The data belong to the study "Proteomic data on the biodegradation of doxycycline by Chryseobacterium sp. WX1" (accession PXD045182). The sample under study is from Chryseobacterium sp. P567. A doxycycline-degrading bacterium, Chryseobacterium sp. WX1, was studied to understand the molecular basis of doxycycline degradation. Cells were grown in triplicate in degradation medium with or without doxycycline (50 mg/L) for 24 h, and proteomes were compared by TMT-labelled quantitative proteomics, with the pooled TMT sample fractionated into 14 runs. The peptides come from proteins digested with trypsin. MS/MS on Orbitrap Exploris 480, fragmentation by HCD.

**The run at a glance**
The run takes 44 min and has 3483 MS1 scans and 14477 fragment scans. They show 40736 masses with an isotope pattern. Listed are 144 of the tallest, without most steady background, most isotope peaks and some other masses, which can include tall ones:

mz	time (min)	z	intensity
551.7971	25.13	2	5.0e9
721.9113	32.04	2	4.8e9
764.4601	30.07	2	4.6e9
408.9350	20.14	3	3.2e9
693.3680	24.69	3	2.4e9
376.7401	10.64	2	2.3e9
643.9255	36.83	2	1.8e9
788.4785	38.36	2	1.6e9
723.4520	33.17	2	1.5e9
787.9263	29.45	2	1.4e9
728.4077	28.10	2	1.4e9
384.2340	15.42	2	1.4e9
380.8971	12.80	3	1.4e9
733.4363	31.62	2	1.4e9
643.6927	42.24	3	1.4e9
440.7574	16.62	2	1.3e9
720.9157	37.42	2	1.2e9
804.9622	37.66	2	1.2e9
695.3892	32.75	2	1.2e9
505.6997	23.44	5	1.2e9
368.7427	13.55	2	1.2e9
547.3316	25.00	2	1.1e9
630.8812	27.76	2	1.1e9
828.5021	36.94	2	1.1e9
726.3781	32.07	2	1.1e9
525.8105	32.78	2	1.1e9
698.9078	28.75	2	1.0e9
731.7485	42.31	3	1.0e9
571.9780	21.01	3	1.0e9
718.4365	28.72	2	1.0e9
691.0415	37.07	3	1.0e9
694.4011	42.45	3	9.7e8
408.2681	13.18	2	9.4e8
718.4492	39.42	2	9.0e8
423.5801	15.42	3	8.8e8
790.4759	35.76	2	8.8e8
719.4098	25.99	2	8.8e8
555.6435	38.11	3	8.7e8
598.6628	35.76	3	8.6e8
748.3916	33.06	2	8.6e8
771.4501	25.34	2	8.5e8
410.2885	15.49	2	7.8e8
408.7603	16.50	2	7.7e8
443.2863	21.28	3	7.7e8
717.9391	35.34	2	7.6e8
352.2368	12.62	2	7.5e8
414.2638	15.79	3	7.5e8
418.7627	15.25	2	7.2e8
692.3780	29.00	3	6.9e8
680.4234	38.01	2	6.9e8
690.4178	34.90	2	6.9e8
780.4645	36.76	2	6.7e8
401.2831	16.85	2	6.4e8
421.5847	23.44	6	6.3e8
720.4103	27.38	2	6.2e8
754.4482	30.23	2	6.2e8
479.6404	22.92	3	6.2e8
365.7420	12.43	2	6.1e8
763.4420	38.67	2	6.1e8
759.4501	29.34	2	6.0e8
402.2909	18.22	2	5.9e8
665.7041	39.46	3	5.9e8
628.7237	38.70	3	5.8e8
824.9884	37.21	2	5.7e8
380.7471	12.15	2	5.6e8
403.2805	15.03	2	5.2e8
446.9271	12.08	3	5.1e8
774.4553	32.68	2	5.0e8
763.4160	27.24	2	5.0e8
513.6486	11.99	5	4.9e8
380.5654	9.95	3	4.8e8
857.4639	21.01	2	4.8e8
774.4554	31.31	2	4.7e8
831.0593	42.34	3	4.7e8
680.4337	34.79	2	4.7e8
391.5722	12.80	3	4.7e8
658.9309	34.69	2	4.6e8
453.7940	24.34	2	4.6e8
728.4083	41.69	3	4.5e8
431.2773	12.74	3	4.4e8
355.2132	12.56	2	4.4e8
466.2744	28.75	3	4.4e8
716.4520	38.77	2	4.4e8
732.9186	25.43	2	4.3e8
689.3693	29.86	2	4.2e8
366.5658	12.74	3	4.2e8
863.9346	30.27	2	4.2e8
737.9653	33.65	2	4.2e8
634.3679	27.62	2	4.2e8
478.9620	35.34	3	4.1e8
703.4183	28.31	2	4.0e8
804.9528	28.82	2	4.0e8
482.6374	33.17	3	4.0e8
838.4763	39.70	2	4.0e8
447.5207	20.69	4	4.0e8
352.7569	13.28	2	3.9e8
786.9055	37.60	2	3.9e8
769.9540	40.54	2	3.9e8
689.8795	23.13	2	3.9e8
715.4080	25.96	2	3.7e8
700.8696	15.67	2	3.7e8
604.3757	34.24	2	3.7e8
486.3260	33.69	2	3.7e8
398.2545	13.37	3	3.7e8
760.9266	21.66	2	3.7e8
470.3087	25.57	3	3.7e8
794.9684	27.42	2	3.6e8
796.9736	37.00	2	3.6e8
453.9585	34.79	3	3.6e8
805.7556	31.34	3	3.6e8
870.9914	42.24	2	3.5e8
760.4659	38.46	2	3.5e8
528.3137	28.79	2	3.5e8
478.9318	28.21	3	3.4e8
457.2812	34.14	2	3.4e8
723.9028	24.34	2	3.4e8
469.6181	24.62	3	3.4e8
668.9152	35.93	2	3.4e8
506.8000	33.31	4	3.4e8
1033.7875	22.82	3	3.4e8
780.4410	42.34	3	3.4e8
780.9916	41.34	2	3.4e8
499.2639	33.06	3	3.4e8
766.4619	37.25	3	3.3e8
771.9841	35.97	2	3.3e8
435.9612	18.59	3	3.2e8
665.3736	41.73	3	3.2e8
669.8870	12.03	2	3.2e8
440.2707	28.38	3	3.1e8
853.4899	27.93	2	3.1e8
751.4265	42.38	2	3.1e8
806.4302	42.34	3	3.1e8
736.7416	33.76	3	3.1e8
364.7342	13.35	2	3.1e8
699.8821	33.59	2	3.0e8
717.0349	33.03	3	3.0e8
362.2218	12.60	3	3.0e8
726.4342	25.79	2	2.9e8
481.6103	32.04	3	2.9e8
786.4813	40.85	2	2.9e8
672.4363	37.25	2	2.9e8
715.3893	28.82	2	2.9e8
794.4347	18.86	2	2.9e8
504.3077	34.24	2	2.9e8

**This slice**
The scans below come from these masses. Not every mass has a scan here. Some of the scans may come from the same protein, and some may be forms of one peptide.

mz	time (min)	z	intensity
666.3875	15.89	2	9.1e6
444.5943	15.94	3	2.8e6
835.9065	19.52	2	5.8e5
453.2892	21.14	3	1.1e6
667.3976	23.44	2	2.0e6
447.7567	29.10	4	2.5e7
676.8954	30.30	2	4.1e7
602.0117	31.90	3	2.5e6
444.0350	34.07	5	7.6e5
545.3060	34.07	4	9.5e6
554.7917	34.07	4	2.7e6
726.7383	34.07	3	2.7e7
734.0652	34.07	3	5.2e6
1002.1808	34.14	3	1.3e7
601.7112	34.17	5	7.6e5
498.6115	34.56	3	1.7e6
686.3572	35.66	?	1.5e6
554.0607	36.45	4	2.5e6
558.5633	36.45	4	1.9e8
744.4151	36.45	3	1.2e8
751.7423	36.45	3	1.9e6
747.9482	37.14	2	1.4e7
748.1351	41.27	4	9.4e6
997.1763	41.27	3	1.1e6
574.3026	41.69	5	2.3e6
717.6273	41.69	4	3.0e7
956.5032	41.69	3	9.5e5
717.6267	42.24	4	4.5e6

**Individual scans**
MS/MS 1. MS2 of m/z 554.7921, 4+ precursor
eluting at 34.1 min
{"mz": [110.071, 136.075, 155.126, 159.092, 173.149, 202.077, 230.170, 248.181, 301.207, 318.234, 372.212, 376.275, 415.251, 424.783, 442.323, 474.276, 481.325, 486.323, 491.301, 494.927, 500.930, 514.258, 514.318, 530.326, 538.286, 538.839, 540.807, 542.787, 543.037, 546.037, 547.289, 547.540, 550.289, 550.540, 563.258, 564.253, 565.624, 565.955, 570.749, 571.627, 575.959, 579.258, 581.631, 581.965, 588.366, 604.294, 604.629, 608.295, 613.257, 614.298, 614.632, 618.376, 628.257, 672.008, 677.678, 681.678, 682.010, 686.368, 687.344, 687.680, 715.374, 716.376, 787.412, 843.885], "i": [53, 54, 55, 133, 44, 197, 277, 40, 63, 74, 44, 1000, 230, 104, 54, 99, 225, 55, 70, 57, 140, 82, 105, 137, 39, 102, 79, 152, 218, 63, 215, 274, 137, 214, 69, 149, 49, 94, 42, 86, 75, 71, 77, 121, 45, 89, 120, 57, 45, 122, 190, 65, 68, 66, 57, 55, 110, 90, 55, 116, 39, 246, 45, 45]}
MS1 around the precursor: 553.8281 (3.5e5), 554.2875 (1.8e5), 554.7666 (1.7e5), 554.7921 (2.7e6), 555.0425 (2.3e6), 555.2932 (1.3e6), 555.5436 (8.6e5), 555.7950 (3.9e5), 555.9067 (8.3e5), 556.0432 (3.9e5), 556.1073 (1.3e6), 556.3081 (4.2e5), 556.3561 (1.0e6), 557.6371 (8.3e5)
Explained peaks:
y1 376.275
y2 491.301
y3++ 424.783
y4++ 481.325
y5++ 538.839
y7++ 715.374
y8+++ 500.930
b1 301.207
b2 415.251
b3 514.318
b5 716.376
b6 787.412
y2-NH3 474.276
y5-NH3++ 530.326
a3 486.323
precursor-H2O++++ 550.289
precursor-NH3++++ 550.540
W immonium 159.092
tag ion 230.170
Suggested sequence: (+229.16)-ANVSDAWEDIK(+229.16)DK(+229.16) plus a calcium ion in place of two protons (+37.947 Da), site not determined (confidence 0.90)
Source protein: YtxH domain-containing protein (EU348_21415, A0A411DTF5, Chryseobacterium indologenes)

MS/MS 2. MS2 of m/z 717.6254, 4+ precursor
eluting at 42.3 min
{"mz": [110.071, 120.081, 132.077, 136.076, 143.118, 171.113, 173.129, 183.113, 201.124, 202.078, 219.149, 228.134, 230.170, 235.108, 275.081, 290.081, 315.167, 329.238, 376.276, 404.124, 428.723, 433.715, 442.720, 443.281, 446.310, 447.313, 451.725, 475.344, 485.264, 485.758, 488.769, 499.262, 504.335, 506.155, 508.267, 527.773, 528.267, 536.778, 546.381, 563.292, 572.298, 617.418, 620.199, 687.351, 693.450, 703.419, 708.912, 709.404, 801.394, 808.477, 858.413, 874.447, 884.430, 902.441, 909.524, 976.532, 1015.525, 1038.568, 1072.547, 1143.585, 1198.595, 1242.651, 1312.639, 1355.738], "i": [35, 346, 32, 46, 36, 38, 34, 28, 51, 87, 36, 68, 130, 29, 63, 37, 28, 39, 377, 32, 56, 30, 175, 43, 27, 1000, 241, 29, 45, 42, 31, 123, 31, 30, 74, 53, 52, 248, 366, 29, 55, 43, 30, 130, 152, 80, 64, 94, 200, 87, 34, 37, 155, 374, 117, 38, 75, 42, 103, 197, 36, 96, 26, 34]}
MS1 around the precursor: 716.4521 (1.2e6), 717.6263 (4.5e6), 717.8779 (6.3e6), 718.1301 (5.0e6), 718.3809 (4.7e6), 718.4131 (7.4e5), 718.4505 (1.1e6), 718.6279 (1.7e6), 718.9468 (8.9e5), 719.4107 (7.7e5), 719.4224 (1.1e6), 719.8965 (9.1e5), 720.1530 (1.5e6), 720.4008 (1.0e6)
Explained peaks:
y1 376.276
y2 447.313
y3 546.381
y4 693.450
y5 808.477
y6 909.524
y7 1038.568
y8 1198.595
y9 1312.639
b1 329.238
b2 443.281
b4 687.351
b5 801.394
b6 902.441
b7 1015.525
b8 1072.547
b9 1143.585
b10 1242.651
b11 1355.738
b6-H2O 884.430
a6 874.447
LG-CO internal 143.118
LG internal 171.113
IS-CO internal 173.129
IS-H2O internal 183.113
IS internal 201.124
LN internal 228.134
NC(+57.02) internal 275.081
C(+57.02)E internal 290.081
SLN internal 315.167
NC(+57.02)E internal 404.124
C(+57.02)ETD internal 506.155
F immonium 120.081
tag ion 230.170
Suggested sequence: (+229.16)-VNEDNTLGAVISLNC(+57.02)ETDFVAK(+229.16) (confidence 0.99)
Source protein: Elongation factor Ts (tsf, A0A411DHV7, Chryseobacterium indologenes)

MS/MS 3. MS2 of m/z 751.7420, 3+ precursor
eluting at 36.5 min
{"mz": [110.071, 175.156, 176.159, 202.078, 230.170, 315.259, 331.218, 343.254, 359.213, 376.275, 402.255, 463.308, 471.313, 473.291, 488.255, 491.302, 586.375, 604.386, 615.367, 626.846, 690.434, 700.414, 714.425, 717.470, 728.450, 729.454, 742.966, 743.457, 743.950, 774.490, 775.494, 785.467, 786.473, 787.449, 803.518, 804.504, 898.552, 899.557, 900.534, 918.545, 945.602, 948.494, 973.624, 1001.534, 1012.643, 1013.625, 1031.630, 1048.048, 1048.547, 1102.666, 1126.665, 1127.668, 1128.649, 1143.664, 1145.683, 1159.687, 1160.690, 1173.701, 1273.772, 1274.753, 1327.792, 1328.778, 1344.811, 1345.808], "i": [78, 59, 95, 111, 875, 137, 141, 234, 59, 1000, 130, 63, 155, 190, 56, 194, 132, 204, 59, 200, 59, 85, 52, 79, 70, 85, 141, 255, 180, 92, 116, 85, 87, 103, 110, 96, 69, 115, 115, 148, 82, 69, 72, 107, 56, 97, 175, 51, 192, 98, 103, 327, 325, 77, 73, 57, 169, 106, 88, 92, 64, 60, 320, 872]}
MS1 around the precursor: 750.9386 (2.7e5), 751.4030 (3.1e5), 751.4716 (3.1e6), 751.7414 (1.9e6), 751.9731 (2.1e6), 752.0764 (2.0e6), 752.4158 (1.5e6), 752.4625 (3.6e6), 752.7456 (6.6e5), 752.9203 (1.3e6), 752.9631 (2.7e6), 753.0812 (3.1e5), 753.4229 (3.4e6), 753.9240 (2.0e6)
Explained peaks: no assignments
Suggested sequence: no reliable match

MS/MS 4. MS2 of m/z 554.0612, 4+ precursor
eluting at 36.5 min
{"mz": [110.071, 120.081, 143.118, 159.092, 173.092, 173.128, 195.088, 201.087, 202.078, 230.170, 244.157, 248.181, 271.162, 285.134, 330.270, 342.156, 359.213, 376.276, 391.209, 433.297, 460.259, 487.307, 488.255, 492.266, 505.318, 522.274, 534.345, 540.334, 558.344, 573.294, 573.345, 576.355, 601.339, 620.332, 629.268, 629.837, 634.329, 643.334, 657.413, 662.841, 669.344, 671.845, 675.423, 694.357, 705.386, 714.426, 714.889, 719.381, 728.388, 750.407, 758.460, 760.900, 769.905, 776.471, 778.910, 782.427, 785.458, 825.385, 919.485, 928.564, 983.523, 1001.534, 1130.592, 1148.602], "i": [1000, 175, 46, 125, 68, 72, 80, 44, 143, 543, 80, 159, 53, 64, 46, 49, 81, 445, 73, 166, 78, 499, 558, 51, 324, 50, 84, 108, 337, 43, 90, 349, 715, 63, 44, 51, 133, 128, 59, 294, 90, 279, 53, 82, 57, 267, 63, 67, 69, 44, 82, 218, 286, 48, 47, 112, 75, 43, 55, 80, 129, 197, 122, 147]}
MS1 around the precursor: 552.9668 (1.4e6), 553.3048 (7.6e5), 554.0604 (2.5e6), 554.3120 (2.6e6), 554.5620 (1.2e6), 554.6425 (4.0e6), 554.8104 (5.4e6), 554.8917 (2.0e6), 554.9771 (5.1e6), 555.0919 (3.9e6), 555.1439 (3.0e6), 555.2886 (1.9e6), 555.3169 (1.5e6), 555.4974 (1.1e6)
Explained peaks: no assignments
Suggested sequence: not identified

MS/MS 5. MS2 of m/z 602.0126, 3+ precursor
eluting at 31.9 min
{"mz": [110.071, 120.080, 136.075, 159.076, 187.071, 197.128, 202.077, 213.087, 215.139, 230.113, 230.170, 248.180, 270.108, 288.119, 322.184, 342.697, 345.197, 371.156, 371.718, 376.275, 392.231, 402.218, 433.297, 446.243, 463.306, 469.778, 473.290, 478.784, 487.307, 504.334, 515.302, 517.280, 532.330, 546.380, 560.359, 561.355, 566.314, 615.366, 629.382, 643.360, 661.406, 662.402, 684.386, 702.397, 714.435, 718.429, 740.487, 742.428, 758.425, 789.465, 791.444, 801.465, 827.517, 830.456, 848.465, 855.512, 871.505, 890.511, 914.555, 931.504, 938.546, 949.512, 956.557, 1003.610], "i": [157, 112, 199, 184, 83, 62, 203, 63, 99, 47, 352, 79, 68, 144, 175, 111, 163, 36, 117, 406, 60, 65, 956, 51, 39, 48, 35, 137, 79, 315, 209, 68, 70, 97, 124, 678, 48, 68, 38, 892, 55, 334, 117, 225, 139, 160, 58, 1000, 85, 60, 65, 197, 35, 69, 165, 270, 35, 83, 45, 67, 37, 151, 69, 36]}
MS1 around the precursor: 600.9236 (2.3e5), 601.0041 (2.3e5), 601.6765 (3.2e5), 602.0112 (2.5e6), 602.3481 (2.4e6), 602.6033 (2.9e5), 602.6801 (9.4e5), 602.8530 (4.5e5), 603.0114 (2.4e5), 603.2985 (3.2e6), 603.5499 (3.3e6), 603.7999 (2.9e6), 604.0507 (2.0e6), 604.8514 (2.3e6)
Explained peaks:
y1 376.275
y2 433.297
y3 504.334
y4 561.355
y5 662.402
y6 791.444
y7 848.465
y8 949.512
b1 345.197
b2 402.218
b3 515.302
b4 643.360
b5 742.428
b6 855.512
b7 956.557
y7-H2O 830.456
y8-H2O 931.504
b7-H2O 938.546
a3 487.307
a4 615.366
a5 714.435
a6 827.517
TG internal 159.076
GE internal 187.071
IT-H2O internal 197.128
IT internal 215.139
TGA internal 230.113
TGE-H2O internal 270.108
TGE internal 288.119
tag ion 230.170
Suggested sequence: (+229.16)-N(+0.98)GLQVITGETGAGK(+229.16) (confidence 0.99)
Source protein: DNA repair protein RecN (EU348_13570, A0A411DP55, Chryseobacterium indologenes)

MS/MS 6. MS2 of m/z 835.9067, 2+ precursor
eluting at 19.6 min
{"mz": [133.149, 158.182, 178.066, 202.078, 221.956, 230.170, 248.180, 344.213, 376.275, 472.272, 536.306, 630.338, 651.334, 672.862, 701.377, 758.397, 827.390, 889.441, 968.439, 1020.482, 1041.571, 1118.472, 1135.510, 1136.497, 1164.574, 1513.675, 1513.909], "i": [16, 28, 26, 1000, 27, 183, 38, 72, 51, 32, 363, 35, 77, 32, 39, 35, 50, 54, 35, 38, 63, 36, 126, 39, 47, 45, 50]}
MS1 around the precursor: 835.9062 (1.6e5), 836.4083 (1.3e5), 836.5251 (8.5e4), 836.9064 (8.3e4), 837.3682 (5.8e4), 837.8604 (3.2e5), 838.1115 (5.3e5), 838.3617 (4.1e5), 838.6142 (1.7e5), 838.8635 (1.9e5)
Explained peaks:
y1 376.275
y2 536.306
y3 651.334
b1 344.213
b2 472.272
b4 630.338
b5 701.377
b6 758.397
b7 889.441
b8 1020.482
b9 1135.510
b9-NH3 1118.472
precursor-NH3++ 827.390
tag ion 230.170
Suggested sequence: (+229.16)-NQTGAGMMDC(+57.02)K(+229.16) (confidence 0.99)
Source protein: Elongation factor Ts (tsf, A0A411DHV7, Chryseobacterium indologenes)

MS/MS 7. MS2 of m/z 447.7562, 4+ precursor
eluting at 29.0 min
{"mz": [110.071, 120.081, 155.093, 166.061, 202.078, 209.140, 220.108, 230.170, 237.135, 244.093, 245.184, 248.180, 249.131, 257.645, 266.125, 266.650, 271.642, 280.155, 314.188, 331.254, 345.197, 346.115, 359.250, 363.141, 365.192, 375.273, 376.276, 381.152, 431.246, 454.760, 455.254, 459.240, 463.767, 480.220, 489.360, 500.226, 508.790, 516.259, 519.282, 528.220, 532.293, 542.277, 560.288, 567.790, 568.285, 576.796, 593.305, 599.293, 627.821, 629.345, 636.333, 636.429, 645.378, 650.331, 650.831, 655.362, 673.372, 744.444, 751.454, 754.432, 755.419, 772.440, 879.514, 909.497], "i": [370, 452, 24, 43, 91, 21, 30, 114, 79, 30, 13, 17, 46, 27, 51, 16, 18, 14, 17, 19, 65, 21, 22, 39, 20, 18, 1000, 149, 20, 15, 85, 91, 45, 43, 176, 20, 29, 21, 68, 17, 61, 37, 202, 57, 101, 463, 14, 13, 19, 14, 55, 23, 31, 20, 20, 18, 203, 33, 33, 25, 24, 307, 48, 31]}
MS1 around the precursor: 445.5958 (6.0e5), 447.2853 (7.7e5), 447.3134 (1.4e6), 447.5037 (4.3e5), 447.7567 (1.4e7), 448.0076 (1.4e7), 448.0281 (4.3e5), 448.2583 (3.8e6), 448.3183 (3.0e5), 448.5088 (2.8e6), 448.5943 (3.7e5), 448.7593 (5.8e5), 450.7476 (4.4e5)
Explained peaks:
y1 376.276
y2 489.360
y2++ 245.184
y3 636.429
y4 751.454
y5 879.514
y6++ 508.790
b1 345.197
b2 459.240
b3 560.288
b4 673.372
b5 772.440
b6 909.497
b6++ 455.254
b7++ 519.282
b8++ 576.796
b9++ 650.331
y1-NH3 359.250
b3-H2O 542.277
b4-H2O 655.362
b5-H2O 754.432
b5-NH3 755.419
b8-H2O++ 567.790
b8-NH3++ 568.285
a2 431.246
a3 532.293
a4 645.378
a5 744.444
VH-CO internal 209.140
VH internal 237.135
QD internal 244.093
HQ internal 266.125
VHQ internal 365.192
HQD internal 381.152
VHQD internal 480.220
HQDF internal 528.220
H immonium 110.071
F immonium 120.081
tag ion 230.170
b9++ M+1 650.831
Suggested sequence: (+229.16)-DNTLVHQDFIK(+229.16) (confidence 0.99)
Source protein: Elongation factor Ts (tsf, A0A411DHV7, Chryseobacterium indologenes)

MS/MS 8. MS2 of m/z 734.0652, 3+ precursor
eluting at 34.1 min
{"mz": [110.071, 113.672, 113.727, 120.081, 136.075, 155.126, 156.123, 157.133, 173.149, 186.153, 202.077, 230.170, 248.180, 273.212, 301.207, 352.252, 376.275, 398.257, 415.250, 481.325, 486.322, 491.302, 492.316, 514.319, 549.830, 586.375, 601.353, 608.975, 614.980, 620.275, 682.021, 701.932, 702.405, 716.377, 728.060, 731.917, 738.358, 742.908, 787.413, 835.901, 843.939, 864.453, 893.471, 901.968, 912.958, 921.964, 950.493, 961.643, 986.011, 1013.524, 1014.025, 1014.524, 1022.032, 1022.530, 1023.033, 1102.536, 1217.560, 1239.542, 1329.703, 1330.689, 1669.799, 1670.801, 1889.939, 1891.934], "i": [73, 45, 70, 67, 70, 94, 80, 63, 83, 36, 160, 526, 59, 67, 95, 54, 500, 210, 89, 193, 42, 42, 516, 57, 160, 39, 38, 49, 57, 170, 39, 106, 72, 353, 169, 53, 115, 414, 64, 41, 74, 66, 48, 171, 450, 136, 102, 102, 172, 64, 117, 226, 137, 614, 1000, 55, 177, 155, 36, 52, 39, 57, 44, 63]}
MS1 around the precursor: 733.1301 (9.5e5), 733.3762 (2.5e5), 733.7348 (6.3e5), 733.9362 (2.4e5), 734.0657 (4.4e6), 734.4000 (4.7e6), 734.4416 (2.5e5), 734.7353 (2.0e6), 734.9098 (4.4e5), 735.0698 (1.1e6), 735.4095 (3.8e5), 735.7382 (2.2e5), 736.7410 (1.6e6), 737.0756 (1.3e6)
Explained peaks: no assignments
Suggested sequence: not identified

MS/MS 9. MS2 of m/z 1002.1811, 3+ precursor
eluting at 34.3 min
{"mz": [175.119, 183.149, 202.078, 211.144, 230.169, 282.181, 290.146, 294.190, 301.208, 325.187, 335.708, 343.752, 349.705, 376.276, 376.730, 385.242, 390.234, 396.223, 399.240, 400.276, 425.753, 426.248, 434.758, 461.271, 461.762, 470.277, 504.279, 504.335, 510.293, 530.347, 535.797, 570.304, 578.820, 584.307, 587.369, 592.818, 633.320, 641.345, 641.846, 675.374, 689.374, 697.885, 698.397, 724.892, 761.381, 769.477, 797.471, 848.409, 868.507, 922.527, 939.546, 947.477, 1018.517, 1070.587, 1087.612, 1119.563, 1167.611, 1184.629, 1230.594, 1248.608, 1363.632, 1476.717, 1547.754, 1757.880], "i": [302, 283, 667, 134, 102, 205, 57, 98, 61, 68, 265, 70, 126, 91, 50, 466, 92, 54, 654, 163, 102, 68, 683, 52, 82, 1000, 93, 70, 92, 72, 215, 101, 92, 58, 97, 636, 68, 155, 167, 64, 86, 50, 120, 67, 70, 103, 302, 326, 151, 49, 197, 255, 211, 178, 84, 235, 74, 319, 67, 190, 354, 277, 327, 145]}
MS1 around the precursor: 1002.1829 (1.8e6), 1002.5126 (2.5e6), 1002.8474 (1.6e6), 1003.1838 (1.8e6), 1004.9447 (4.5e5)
Explained peaks:
y1 175.119
y2 290.146
y4 504.279
y5 633.320
y6 761.381
y7 848.409
y8 947.477
y9 1018.517
b1 301.208
b2 400.276
tag ion 230.169
Suggested sequence: (+229.16)-AVSMQVAAMNPIALDENAVSQETIDR via the M+2 peak (confidence 0.85)
Source protein: a variant or close relative of Elongation factor Ts (tsf, A0A411DHV7, Chryseobacterium indologenes)

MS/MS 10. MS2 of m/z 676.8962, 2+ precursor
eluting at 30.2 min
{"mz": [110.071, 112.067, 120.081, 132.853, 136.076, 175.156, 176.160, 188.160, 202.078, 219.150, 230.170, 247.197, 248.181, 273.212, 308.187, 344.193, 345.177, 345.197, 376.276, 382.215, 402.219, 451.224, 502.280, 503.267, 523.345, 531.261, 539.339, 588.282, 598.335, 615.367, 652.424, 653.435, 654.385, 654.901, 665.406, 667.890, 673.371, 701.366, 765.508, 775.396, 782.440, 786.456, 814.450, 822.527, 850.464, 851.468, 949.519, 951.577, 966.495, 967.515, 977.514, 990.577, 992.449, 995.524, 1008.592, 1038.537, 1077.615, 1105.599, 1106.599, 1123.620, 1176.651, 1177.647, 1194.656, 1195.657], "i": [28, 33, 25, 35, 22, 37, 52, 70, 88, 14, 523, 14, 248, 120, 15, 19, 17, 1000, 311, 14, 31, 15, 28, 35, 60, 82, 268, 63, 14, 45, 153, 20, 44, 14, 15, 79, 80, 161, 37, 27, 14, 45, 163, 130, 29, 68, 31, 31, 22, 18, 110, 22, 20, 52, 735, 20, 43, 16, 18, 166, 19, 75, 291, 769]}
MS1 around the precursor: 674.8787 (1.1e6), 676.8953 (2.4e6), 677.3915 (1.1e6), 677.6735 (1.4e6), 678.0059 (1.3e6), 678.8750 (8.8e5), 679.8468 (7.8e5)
Explained peaks: no assignments
Suggested sequence: unknown
Part of the spectrum fits: (+229.16)-TNGLC(+57.02)C(+57.02)GAGGAQMFK(+229.16), charge 3, m/z 677.34; its peaks: y1 376.276, b3 502.280, y2 523.345, b4 615.367, y3 654.385, b5 775.396, y4 782.440, b7 992.449

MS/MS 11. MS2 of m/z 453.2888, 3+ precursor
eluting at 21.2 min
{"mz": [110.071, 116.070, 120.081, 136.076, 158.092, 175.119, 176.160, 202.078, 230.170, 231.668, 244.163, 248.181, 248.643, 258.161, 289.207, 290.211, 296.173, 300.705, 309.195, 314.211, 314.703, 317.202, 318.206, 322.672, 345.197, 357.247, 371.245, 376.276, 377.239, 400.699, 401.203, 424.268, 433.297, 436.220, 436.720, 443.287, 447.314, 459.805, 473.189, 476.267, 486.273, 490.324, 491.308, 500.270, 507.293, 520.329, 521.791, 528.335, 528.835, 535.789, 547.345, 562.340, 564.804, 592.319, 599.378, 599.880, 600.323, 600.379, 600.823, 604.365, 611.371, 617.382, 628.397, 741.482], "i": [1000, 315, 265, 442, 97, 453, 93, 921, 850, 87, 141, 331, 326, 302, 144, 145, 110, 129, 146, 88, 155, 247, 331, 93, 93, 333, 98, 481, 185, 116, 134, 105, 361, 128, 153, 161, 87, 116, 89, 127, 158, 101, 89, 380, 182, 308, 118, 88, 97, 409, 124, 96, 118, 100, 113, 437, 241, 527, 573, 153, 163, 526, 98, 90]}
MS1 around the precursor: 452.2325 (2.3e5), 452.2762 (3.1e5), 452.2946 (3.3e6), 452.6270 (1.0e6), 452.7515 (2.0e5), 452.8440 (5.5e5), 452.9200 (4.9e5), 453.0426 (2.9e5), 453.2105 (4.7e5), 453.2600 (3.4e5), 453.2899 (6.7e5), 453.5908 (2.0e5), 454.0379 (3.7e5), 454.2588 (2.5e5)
Explained peaks:
y1 376.276
y2 433.297
y3 520.329
y4 617.382
y4++ 309.195
b2++ 258.161
b3 628.397
b3++ 314.703
b4 741.482
b4++ 371.245
y4-H2O 599.378
b3-NH3 611.371
tag ion 230.170
Suggested sequence: (+229.16)-REILPSGK(+229.16) (confidence 0.80)
Source protein: DNA repair protein RecN (EU348_13570, A0A411DP55, Chryseobacterium indologenes), if the peptide is right

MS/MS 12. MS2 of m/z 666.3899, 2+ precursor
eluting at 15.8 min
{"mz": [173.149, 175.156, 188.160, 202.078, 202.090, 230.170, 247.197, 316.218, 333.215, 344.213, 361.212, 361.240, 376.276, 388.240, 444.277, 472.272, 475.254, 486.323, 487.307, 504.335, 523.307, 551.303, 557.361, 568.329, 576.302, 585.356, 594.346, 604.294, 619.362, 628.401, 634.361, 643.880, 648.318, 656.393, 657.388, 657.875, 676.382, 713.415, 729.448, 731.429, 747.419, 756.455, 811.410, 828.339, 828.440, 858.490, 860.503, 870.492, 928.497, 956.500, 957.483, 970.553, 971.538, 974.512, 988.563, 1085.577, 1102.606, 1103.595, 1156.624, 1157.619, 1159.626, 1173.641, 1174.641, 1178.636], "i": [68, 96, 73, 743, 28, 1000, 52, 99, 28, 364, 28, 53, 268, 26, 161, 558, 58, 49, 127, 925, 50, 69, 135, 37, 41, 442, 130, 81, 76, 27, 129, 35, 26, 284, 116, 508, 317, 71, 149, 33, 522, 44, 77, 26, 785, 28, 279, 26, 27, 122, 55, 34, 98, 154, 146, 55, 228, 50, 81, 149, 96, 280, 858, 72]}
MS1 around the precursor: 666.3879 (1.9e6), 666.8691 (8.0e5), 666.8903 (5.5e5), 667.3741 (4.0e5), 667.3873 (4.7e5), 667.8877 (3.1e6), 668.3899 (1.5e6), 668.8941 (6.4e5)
Explained peaks:
y1 376.276
y2 504.335
y3 619.362
y4 676.382
y5 747.419
y6 860.503
y7 988.563
b1 344.213
b2 472.272
b3 585.356
b4 656.393
b5 713.415
b6 828.440
b7 956.500
y2-H2O 486.323
y2-NH3 487.307
y7-H2O 970.553
y7-NH3 971.538
b3-NH3 568.329
b6-NH3 811.410
a1 316.218
a2 444.277
a3 557.361
a4 628.401
precursor-H2O++ 657.388
precursor-NH3++ 657.875
tag ion 230.170
Suggested sequence: (+229.16)-NQLAGDQK(+229.16) (confidence 0.99)
Source protein: DNA repair protein RecN (EU348_13570, A0A411DP55, Chryseobacterium indologenes)

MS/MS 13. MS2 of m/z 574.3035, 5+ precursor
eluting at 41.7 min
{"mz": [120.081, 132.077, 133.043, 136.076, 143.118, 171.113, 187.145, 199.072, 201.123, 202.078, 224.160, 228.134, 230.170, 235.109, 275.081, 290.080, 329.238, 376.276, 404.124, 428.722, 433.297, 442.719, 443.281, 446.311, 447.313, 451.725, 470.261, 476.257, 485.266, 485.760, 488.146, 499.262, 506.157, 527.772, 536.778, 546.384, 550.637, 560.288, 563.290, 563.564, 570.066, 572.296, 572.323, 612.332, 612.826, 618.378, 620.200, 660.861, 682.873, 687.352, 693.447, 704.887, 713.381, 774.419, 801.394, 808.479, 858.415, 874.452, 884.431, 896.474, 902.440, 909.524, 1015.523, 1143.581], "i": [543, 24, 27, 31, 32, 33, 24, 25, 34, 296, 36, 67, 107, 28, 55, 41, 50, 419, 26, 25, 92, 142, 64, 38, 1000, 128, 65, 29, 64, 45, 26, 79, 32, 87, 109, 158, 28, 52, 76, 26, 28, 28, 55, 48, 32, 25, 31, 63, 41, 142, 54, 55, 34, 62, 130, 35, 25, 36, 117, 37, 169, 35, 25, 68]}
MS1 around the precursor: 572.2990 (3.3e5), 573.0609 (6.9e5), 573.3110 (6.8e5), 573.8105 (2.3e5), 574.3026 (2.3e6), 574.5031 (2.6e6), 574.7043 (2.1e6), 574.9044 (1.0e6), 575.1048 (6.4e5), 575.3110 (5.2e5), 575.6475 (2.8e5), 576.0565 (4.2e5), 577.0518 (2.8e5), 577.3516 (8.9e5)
Same neutral mass as scan 2, in a different charge state. Shared peaks include that scan's b7, b9, y1, y2, y3, y4, y5 and y6.
Explained peaks:
y1 376.276
y2 447.313
y2++ 224.160
y3 546.384
y4 693.447
y5 808.479
y6 909.524
b1 329.238
b2 443.281
b3 572.323
b4 687.352
b5 801.394
b6 902.440
b7 1015.523
b9 1143.581
b6-H2O 884.431
a6 874.452
LG-CO internal 143.118
LG internal 171.113
IS internal 201.123
LN internal 228.134
NC(+57.02) internal 275.081
C(+57.02)E internal 290.080
NC(+57.02)E internal 404.124
C(+57.02)ETD internal 506.157
F immonium 120.081
C(cam) immonium 133.043
tag ion 230.170
Suggested sequence: (+229.16)-VNEDNTLGAVISLNC(+57.02)ETDFVAK(+229.16) (confidence 0.99)
Source protein: Elongation factor Ts (tsf, A0A411DHV7, Chryseobacterium indologenes)

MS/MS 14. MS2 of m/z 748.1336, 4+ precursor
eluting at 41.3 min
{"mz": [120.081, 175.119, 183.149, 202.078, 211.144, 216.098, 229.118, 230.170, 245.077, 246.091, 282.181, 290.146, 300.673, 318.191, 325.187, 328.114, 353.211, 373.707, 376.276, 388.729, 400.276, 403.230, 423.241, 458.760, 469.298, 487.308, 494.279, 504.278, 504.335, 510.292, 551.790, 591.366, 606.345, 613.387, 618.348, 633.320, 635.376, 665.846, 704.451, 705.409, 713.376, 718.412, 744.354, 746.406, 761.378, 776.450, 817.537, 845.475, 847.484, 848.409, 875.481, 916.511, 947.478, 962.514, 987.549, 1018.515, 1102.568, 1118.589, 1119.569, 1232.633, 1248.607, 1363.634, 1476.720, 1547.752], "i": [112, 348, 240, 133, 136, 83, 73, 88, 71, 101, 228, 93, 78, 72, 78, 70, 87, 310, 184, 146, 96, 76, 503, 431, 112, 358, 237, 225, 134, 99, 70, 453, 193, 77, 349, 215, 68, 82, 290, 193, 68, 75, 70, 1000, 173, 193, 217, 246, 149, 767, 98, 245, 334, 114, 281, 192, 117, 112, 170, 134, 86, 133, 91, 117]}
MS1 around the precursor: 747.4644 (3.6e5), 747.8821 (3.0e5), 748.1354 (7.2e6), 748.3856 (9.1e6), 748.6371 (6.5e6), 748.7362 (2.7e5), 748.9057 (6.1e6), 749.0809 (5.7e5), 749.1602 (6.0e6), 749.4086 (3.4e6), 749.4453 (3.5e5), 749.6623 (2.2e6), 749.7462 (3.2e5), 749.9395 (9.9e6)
Explained peaks:
y1 175.119
y2 290.146
y3 403.230
y4 504.278
y5 633.320
y6 761.378
y7 848.409
y8 947.478
y9 1018.515
y10 1119.569
y11 1248.607
y12 1363.634
y13 1476.720
y14 1547.752
b2 400.276
b3 487.308
b4 618.348
b5 746.406
b6 845.475
b7 916.511
b8 987.549
b9 1118.589
b10 1232.633
y6-NH3 744.354
b3-H2O 469.298
a5 718.412
PI-CO internal 183.149
PI internal 211.144
SQ internal 216.098
LD internal 229.118
DE internal 245.077
MN internal 246.091
PIA internal 282.181
NPI internal 325.187
PIALD internal 510.292
tag ion 230.170
Suggested sequence: (+229.16)-AVSMQVAAMNPIALDETAVSQETIDR (confidence 0.99)
Source protein: Elongation factor Ts (tsf, A0A411DHV7, Chryseobacterium indologenes)

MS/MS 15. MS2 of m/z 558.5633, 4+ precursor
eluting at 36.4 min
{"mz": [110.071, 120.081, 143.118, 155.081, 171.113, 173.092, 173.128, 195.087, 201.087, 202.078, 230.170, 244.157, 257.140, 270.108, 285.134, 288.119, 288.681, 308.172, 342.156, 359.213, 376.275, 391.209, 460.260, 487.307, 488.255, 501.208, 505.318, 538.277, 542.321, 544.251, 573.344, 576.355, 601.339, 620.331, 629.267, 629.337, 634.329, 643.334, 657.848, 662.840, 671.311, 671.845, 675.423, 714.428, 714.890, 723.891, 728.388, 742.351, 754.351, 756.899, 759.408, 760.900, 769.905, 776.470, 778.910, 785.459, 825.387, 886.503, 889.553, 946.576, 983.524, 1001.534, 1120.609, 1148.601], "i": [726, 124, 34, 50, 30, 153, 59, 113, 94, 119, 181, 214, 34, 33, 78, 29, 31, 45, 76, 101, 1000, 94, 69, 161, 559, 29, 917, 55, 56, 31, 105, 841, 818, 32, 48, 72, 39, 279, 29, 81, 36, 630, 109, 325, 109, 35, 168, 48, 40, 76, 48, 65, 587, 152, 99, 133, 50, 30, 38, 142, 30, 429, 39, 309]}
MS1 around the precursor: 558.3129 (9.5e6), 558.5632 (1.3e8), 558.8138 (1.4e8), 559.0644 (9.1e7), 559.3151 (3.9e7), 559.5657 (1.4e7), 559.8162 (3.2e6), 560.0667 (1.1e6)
Explained peaks:
y1 376.275
y2 505.318
y3 576.355
y3++ 288.681
y4 675.423
y5 776.470
y6 889.553
y7 946.576
y8++ 542.321
y11++ 723.891
y12++ 759.408
b1 359.213
b2 488.255
b3 601.339
b4 714.428
b5 785.459
b6 886.503
b7 1001.534
b8 1148.601
b9++ 643.334
b10++ 671.845
b11++ 728.388
b12++ 778.910
y2-H2O 487.307
y2-H2O++ 244.157
y11-H2O++ 714.890
b7-H2O 983.524
b9-H2O++ 634.329
b10-H2O++ 662.840
b12-H2O++ 769.905
a2 460.260
a3 573.344
a8 1120.609
GI-CO internal 143.118
AT-H2O internal 155.081
GI internal 171.113
AT internal 173.092
HG internal 195.087
AE internal 201.087
FH-CO internal 257.140
ATD-H2O internal 270.108
FH internal 285.134
ATD internal 288.119
HGI internal 308.172
FHG internal 342.156
TDFH internal 501.208
H immonium 110.071
F immonium 120.081
tag ion 230.170
Suggested sequence: (+229.16)-EELLATDFHGITVAEK(+229.16) (confidence 0.99)
Source protein: Elongation factor Ts (tsf, A0A411DHV7, Chryseobacterium indologenes)

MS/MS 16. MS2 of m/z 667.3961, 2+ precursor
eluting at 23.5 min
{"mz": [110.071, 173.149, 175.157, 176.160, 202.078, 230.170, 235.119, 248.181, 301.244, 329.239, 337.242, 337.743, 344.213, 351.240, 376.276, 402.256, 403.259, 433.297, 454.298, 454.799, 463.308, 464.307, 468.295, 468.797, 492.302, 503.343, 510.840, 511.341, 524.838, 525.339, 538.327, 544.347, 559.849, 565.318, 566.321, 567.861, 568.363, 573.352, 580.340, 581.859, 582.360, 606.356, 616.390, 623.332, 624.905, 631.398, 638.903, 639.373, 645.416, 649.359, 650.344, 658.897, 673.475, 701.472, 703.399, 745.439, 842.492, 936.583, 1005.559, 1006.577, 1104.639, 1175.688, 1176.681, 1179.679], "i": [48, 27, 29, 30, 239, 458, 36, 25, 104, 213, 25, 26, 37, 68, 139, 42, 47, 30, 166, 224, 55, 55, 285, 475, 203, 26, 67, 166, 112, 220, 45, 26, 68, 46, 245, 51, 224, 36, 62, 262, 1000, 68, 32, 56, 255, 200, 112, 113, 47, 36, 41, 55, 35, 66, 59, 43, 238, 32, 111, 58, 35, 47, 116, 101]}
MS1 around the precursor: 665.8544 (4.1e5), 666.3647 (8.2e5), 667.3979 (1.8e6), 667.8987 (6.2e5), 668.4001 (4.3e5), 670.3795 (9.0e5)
Explained peaks:
y1 376.276
y2 463.308
y4 631.398
y5 745.439
y6 842.492
y7 1005.559
b1 329.239
b2 492.302
b4 703.399
a1 301.244
a2 464.307
tag ion 230.170
Suggested sequence: (+229.16)-VYPNPASK(+229.16) (confidence 0.90)
Source protein: T9SS type A sorting domain-containing protein (EU348_09575, A0A411DM95, Chryseobacterium indologenes)

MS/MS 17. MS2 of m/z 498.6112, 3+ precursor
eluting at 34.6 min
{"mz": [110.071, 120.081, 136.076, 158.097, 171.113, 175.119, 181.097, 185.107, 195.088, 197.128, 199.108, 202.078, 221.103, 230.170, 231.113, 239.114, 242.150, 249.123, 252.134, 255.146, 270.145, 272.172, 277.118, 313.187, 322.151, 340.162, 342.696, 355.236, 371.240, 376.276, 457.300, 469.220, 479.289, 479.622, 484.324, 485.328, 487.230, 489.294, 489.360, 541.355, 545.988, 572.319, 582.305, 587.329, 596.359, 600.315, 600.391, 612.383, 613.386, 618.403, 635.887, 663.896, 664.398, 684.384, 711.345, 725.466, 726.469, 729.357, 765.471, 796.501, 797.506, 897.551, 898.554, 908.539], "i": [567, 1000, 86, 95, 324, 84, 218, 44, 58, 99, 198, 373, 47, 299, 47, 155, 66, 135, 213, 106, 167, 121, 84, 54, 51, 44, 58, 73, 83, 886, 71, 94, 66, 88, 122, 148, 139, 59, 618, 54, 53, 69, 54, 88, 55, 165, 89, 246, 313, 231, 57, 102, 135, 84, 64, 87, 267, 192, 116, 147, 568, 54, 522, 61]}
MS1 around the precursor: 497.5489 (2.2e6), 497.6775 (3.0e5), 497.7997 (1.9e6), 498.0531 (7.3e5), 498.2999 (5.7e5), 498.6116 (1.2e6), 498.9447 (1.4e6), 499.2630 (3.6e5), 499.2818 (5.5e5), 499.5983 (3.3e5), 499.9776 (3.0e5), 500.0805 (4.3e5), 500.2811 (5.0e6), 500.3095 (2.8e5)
Explained peaks:
y1 376.276
y2 489.360
y3 618.403
y4 765.471
b2 239.114
b3 340.162
b4 487.230
b5 600.315
b6 729.357
y3-H2O 600.391
b2-H2O 221.103
b3-H2O 322.151
b4-H2O 469.220
b5-H2O 582.305
b6-H2O 711.345
a5 572.319
TF-H2O internal 231.113
TF internal 249.123
EF internal 277.118
H immonium 110.071
F immonium 120.081
tag ion 230.170
Suggested sequence: HTTFLEFEIK(+229.16) (confidence 0.99)
Source protein: DUF177 domain-containing protein (EU348_01780, A0A411DI49, Chryseobacterium indologenes)

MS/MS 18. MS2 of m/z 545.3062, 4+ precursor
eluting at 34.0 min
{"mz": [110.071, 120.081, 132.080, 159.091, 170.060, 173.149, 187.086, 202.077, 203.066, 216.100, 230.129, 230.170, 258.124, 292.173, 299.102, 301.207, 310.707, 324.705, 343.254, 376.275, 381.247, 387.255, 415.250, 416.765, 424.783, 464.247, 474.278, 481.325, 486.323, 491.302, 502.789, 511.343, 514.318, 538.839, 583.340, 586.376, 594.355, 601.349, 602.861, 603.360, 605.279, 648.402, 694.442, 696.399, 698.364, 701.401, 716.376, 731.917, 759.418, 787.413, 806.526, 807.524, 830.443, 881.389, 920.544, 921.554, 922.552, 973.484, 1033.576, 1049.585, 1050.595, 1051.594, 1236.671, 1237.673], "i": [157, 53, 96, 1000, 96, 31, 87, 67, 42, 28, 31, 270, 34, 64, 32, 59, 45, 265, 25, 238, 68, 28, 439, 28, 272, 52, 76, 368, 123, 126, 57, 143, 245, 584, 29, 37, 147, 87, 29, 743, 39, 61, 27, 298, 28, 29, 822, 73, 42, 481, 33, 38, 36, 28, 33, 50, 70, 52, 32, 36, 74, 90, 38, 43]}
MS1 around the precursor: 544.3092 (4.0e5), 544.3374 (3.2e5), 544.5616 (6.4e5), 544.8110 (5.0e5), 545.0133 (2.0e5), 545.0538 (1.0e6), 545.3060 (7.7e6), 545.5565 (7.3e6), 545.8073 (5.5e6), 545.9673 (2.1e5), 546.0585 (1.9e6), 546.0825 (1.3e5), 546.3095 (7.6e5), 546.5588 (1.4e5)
Against scan 1, this peptide measures about 37.94 Da lighter. Shared peaks include scan 1's b3, b5, b6, y1, y2, y3++, y4++ and y5++. Moved by the same mass, divided by the ion's charge: that scan's y7++ to 696.399.
Explained peaks:
y1 376.275
y2 491.302
y3++ 424.783
y4++ 481.325
y5++ 538.839
y6++ 603.360
y7++ 696.399
y8++ 731.917
b1 301.207
b2 415.250
b3 514.318
b4 601.349
b5 716.376
b6 787.413
b7 973.484
y2-NH3 474.278
y6-H2O++ 594.355
b4-H2O 583.340
b5-H2O 698.364
a2 387.255
a3 486.323
a6 759.418
SD internal 203.066
AW-CO internal 230.129
AW internal 258.124
DIK(+229.16) internal 586.376
DIK(+229.16)D internal 701.401
W immonium 159.091
tag ion 230.170
Suggested sequence: (+229.16)-ANVSDAWEDIK(+229.16)DK(+229.16) (confidence 0.99)
Source protein: YtxH domain-containing protein (EU348_21415, A0A411DTF5, Chryseobacterium indologenes)

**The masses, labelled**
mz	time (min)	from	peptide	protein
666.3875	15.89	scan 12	(+229.16)-NQLAGDQK(+229.16)	DNA repair protein RecN (A0A411DP55)
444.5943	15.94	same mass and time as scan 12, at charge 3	(+229.16)-NQLAGDQK(+229.16)	DNA repair protein RecN (A0A411DP55)
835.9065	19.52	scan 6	(+229.16)-NQTGAGMMDC(+57.02)K(+229.16)	tsf
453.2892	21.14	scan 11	(+229.16)-REILPSGK(+229.16) (uncertain)	DNA repair protein RecN (A0A411DP55), if the peptide is right
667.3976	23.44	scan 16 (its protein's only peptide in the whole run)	(+229.16)-VYPNPASK(+229.16)	T9SS type A sorting domain-containing protein (A0A411DM95) (rests on one peptide)
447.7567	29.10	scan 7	(+229.16)-DNTLVHQDFIK(+229.16)	tsf
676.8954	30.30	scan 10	unknown	-
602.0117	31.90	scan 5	(+229.16)-N(+0.98)GLQVITGETGAGK(+229.16)	DNA repair protein RecN (A0A411DP55)
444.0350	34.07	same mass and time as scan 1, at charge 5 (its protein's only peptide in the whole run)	(+229.16)-ANVSDAWEDIK(+229.16)DK(+229.16) with a calcium ion in place of two protons (+37.947 Da); the site is not settled	YtxH domain-containing protein (A0A411DTF5) (rests on one peptide)
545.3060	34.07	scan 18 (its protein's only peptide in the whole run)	(+229.16)-ANVSDAWEDIK(+229.16)DK(+229.16)	YtxH domain-containing protein (A0A411DTF5) (rests on one peptide)
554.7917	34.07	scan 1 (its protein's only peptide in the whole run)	(+229.16)-ANVSDAWEDIK(+229.16)DK(+229.16), carrying a calcium ion in place of two protons (+37.947 Da) at an undetermined site	YtxH domain-containing protein (A0A411DTF5) (rests on one peptide)
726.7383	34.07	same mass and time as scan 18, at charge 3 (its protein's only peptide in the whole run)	(+229.16)-ANVSDAWEDIK(+229.16)DK(+229.16)	YtxH domain-containing protein (A0A411DTF5) (rests on one peptide)
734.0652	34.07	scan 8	unknown	-
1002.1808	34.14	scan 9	(+229.16)-AVSMQVAAMNPIALDENAVSQETIDR via the M+2 peak	a variant or close relative of tsf
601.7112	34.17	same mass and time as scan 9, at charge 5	(+229.16)-AVSMQVAAMNPIALDENAVSQETIDR via the M+2 peak	a variant or close relative of tsf
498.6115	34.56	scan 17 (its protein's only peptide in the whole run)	HTTFLEFEIK(+229.16)	DUF177 domain-containing protein (A0A411DI49) (rests on one peptide)
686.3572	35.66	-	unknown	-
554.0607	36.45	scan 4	unknown	-
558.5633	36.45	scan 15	(+229.16)-EELLATDFHGITVAEK(+229.16)	tsf
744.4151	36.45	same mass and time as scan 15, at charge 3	(+229.16)-EELLATDFHGITVAEK(+229.16)	tsf
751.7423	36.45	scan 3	unknown	-
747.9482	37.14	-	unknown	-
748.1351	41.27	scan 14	(+229.16)-AVSMQVAAMNPIALDETAVSQETIDR	tsf
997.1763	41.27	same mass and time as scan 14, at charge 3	(+229.16)-AVSMQVAAMNPIALDETAVSQETIDR	tsf
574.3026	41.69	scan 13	(+229.16)-VNEDNTLGAVISLNC(+57.02)ETDFVAK(+229.16)	tsf
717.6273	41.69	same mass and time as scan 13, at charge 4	(+229.16)-VNEDNTLGAVISLNC(+57.02)ETDFVAK(+229.16)	tsf
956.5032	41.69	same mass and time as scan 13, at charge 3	(+229.16)-VNEDNTLGAVISLNC(+57.02)ETDFVAK(+229.16)	tsf
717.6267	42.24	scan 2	(+229.16)-VNEDNTLGAVISLNC(+57.02)ETDFVAK(+229.16)	tsf

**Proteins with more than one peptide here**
- Scans 2, 6, 7, 9, 13, 14 and 15: 6 peptides of Elongation factor Ts (tsf, A0A411DHV7, Chryseobacterium indologenes) or of its close relatives.
- Scans 5 and 12: 2 peptides of DNA repair protein RecN (EU348_13570, A0A411DP55, Chryseobacterium indologenes). These scans cover residues 22-35 and 325-332 of its 549 residues. Scan 11 may belong here too.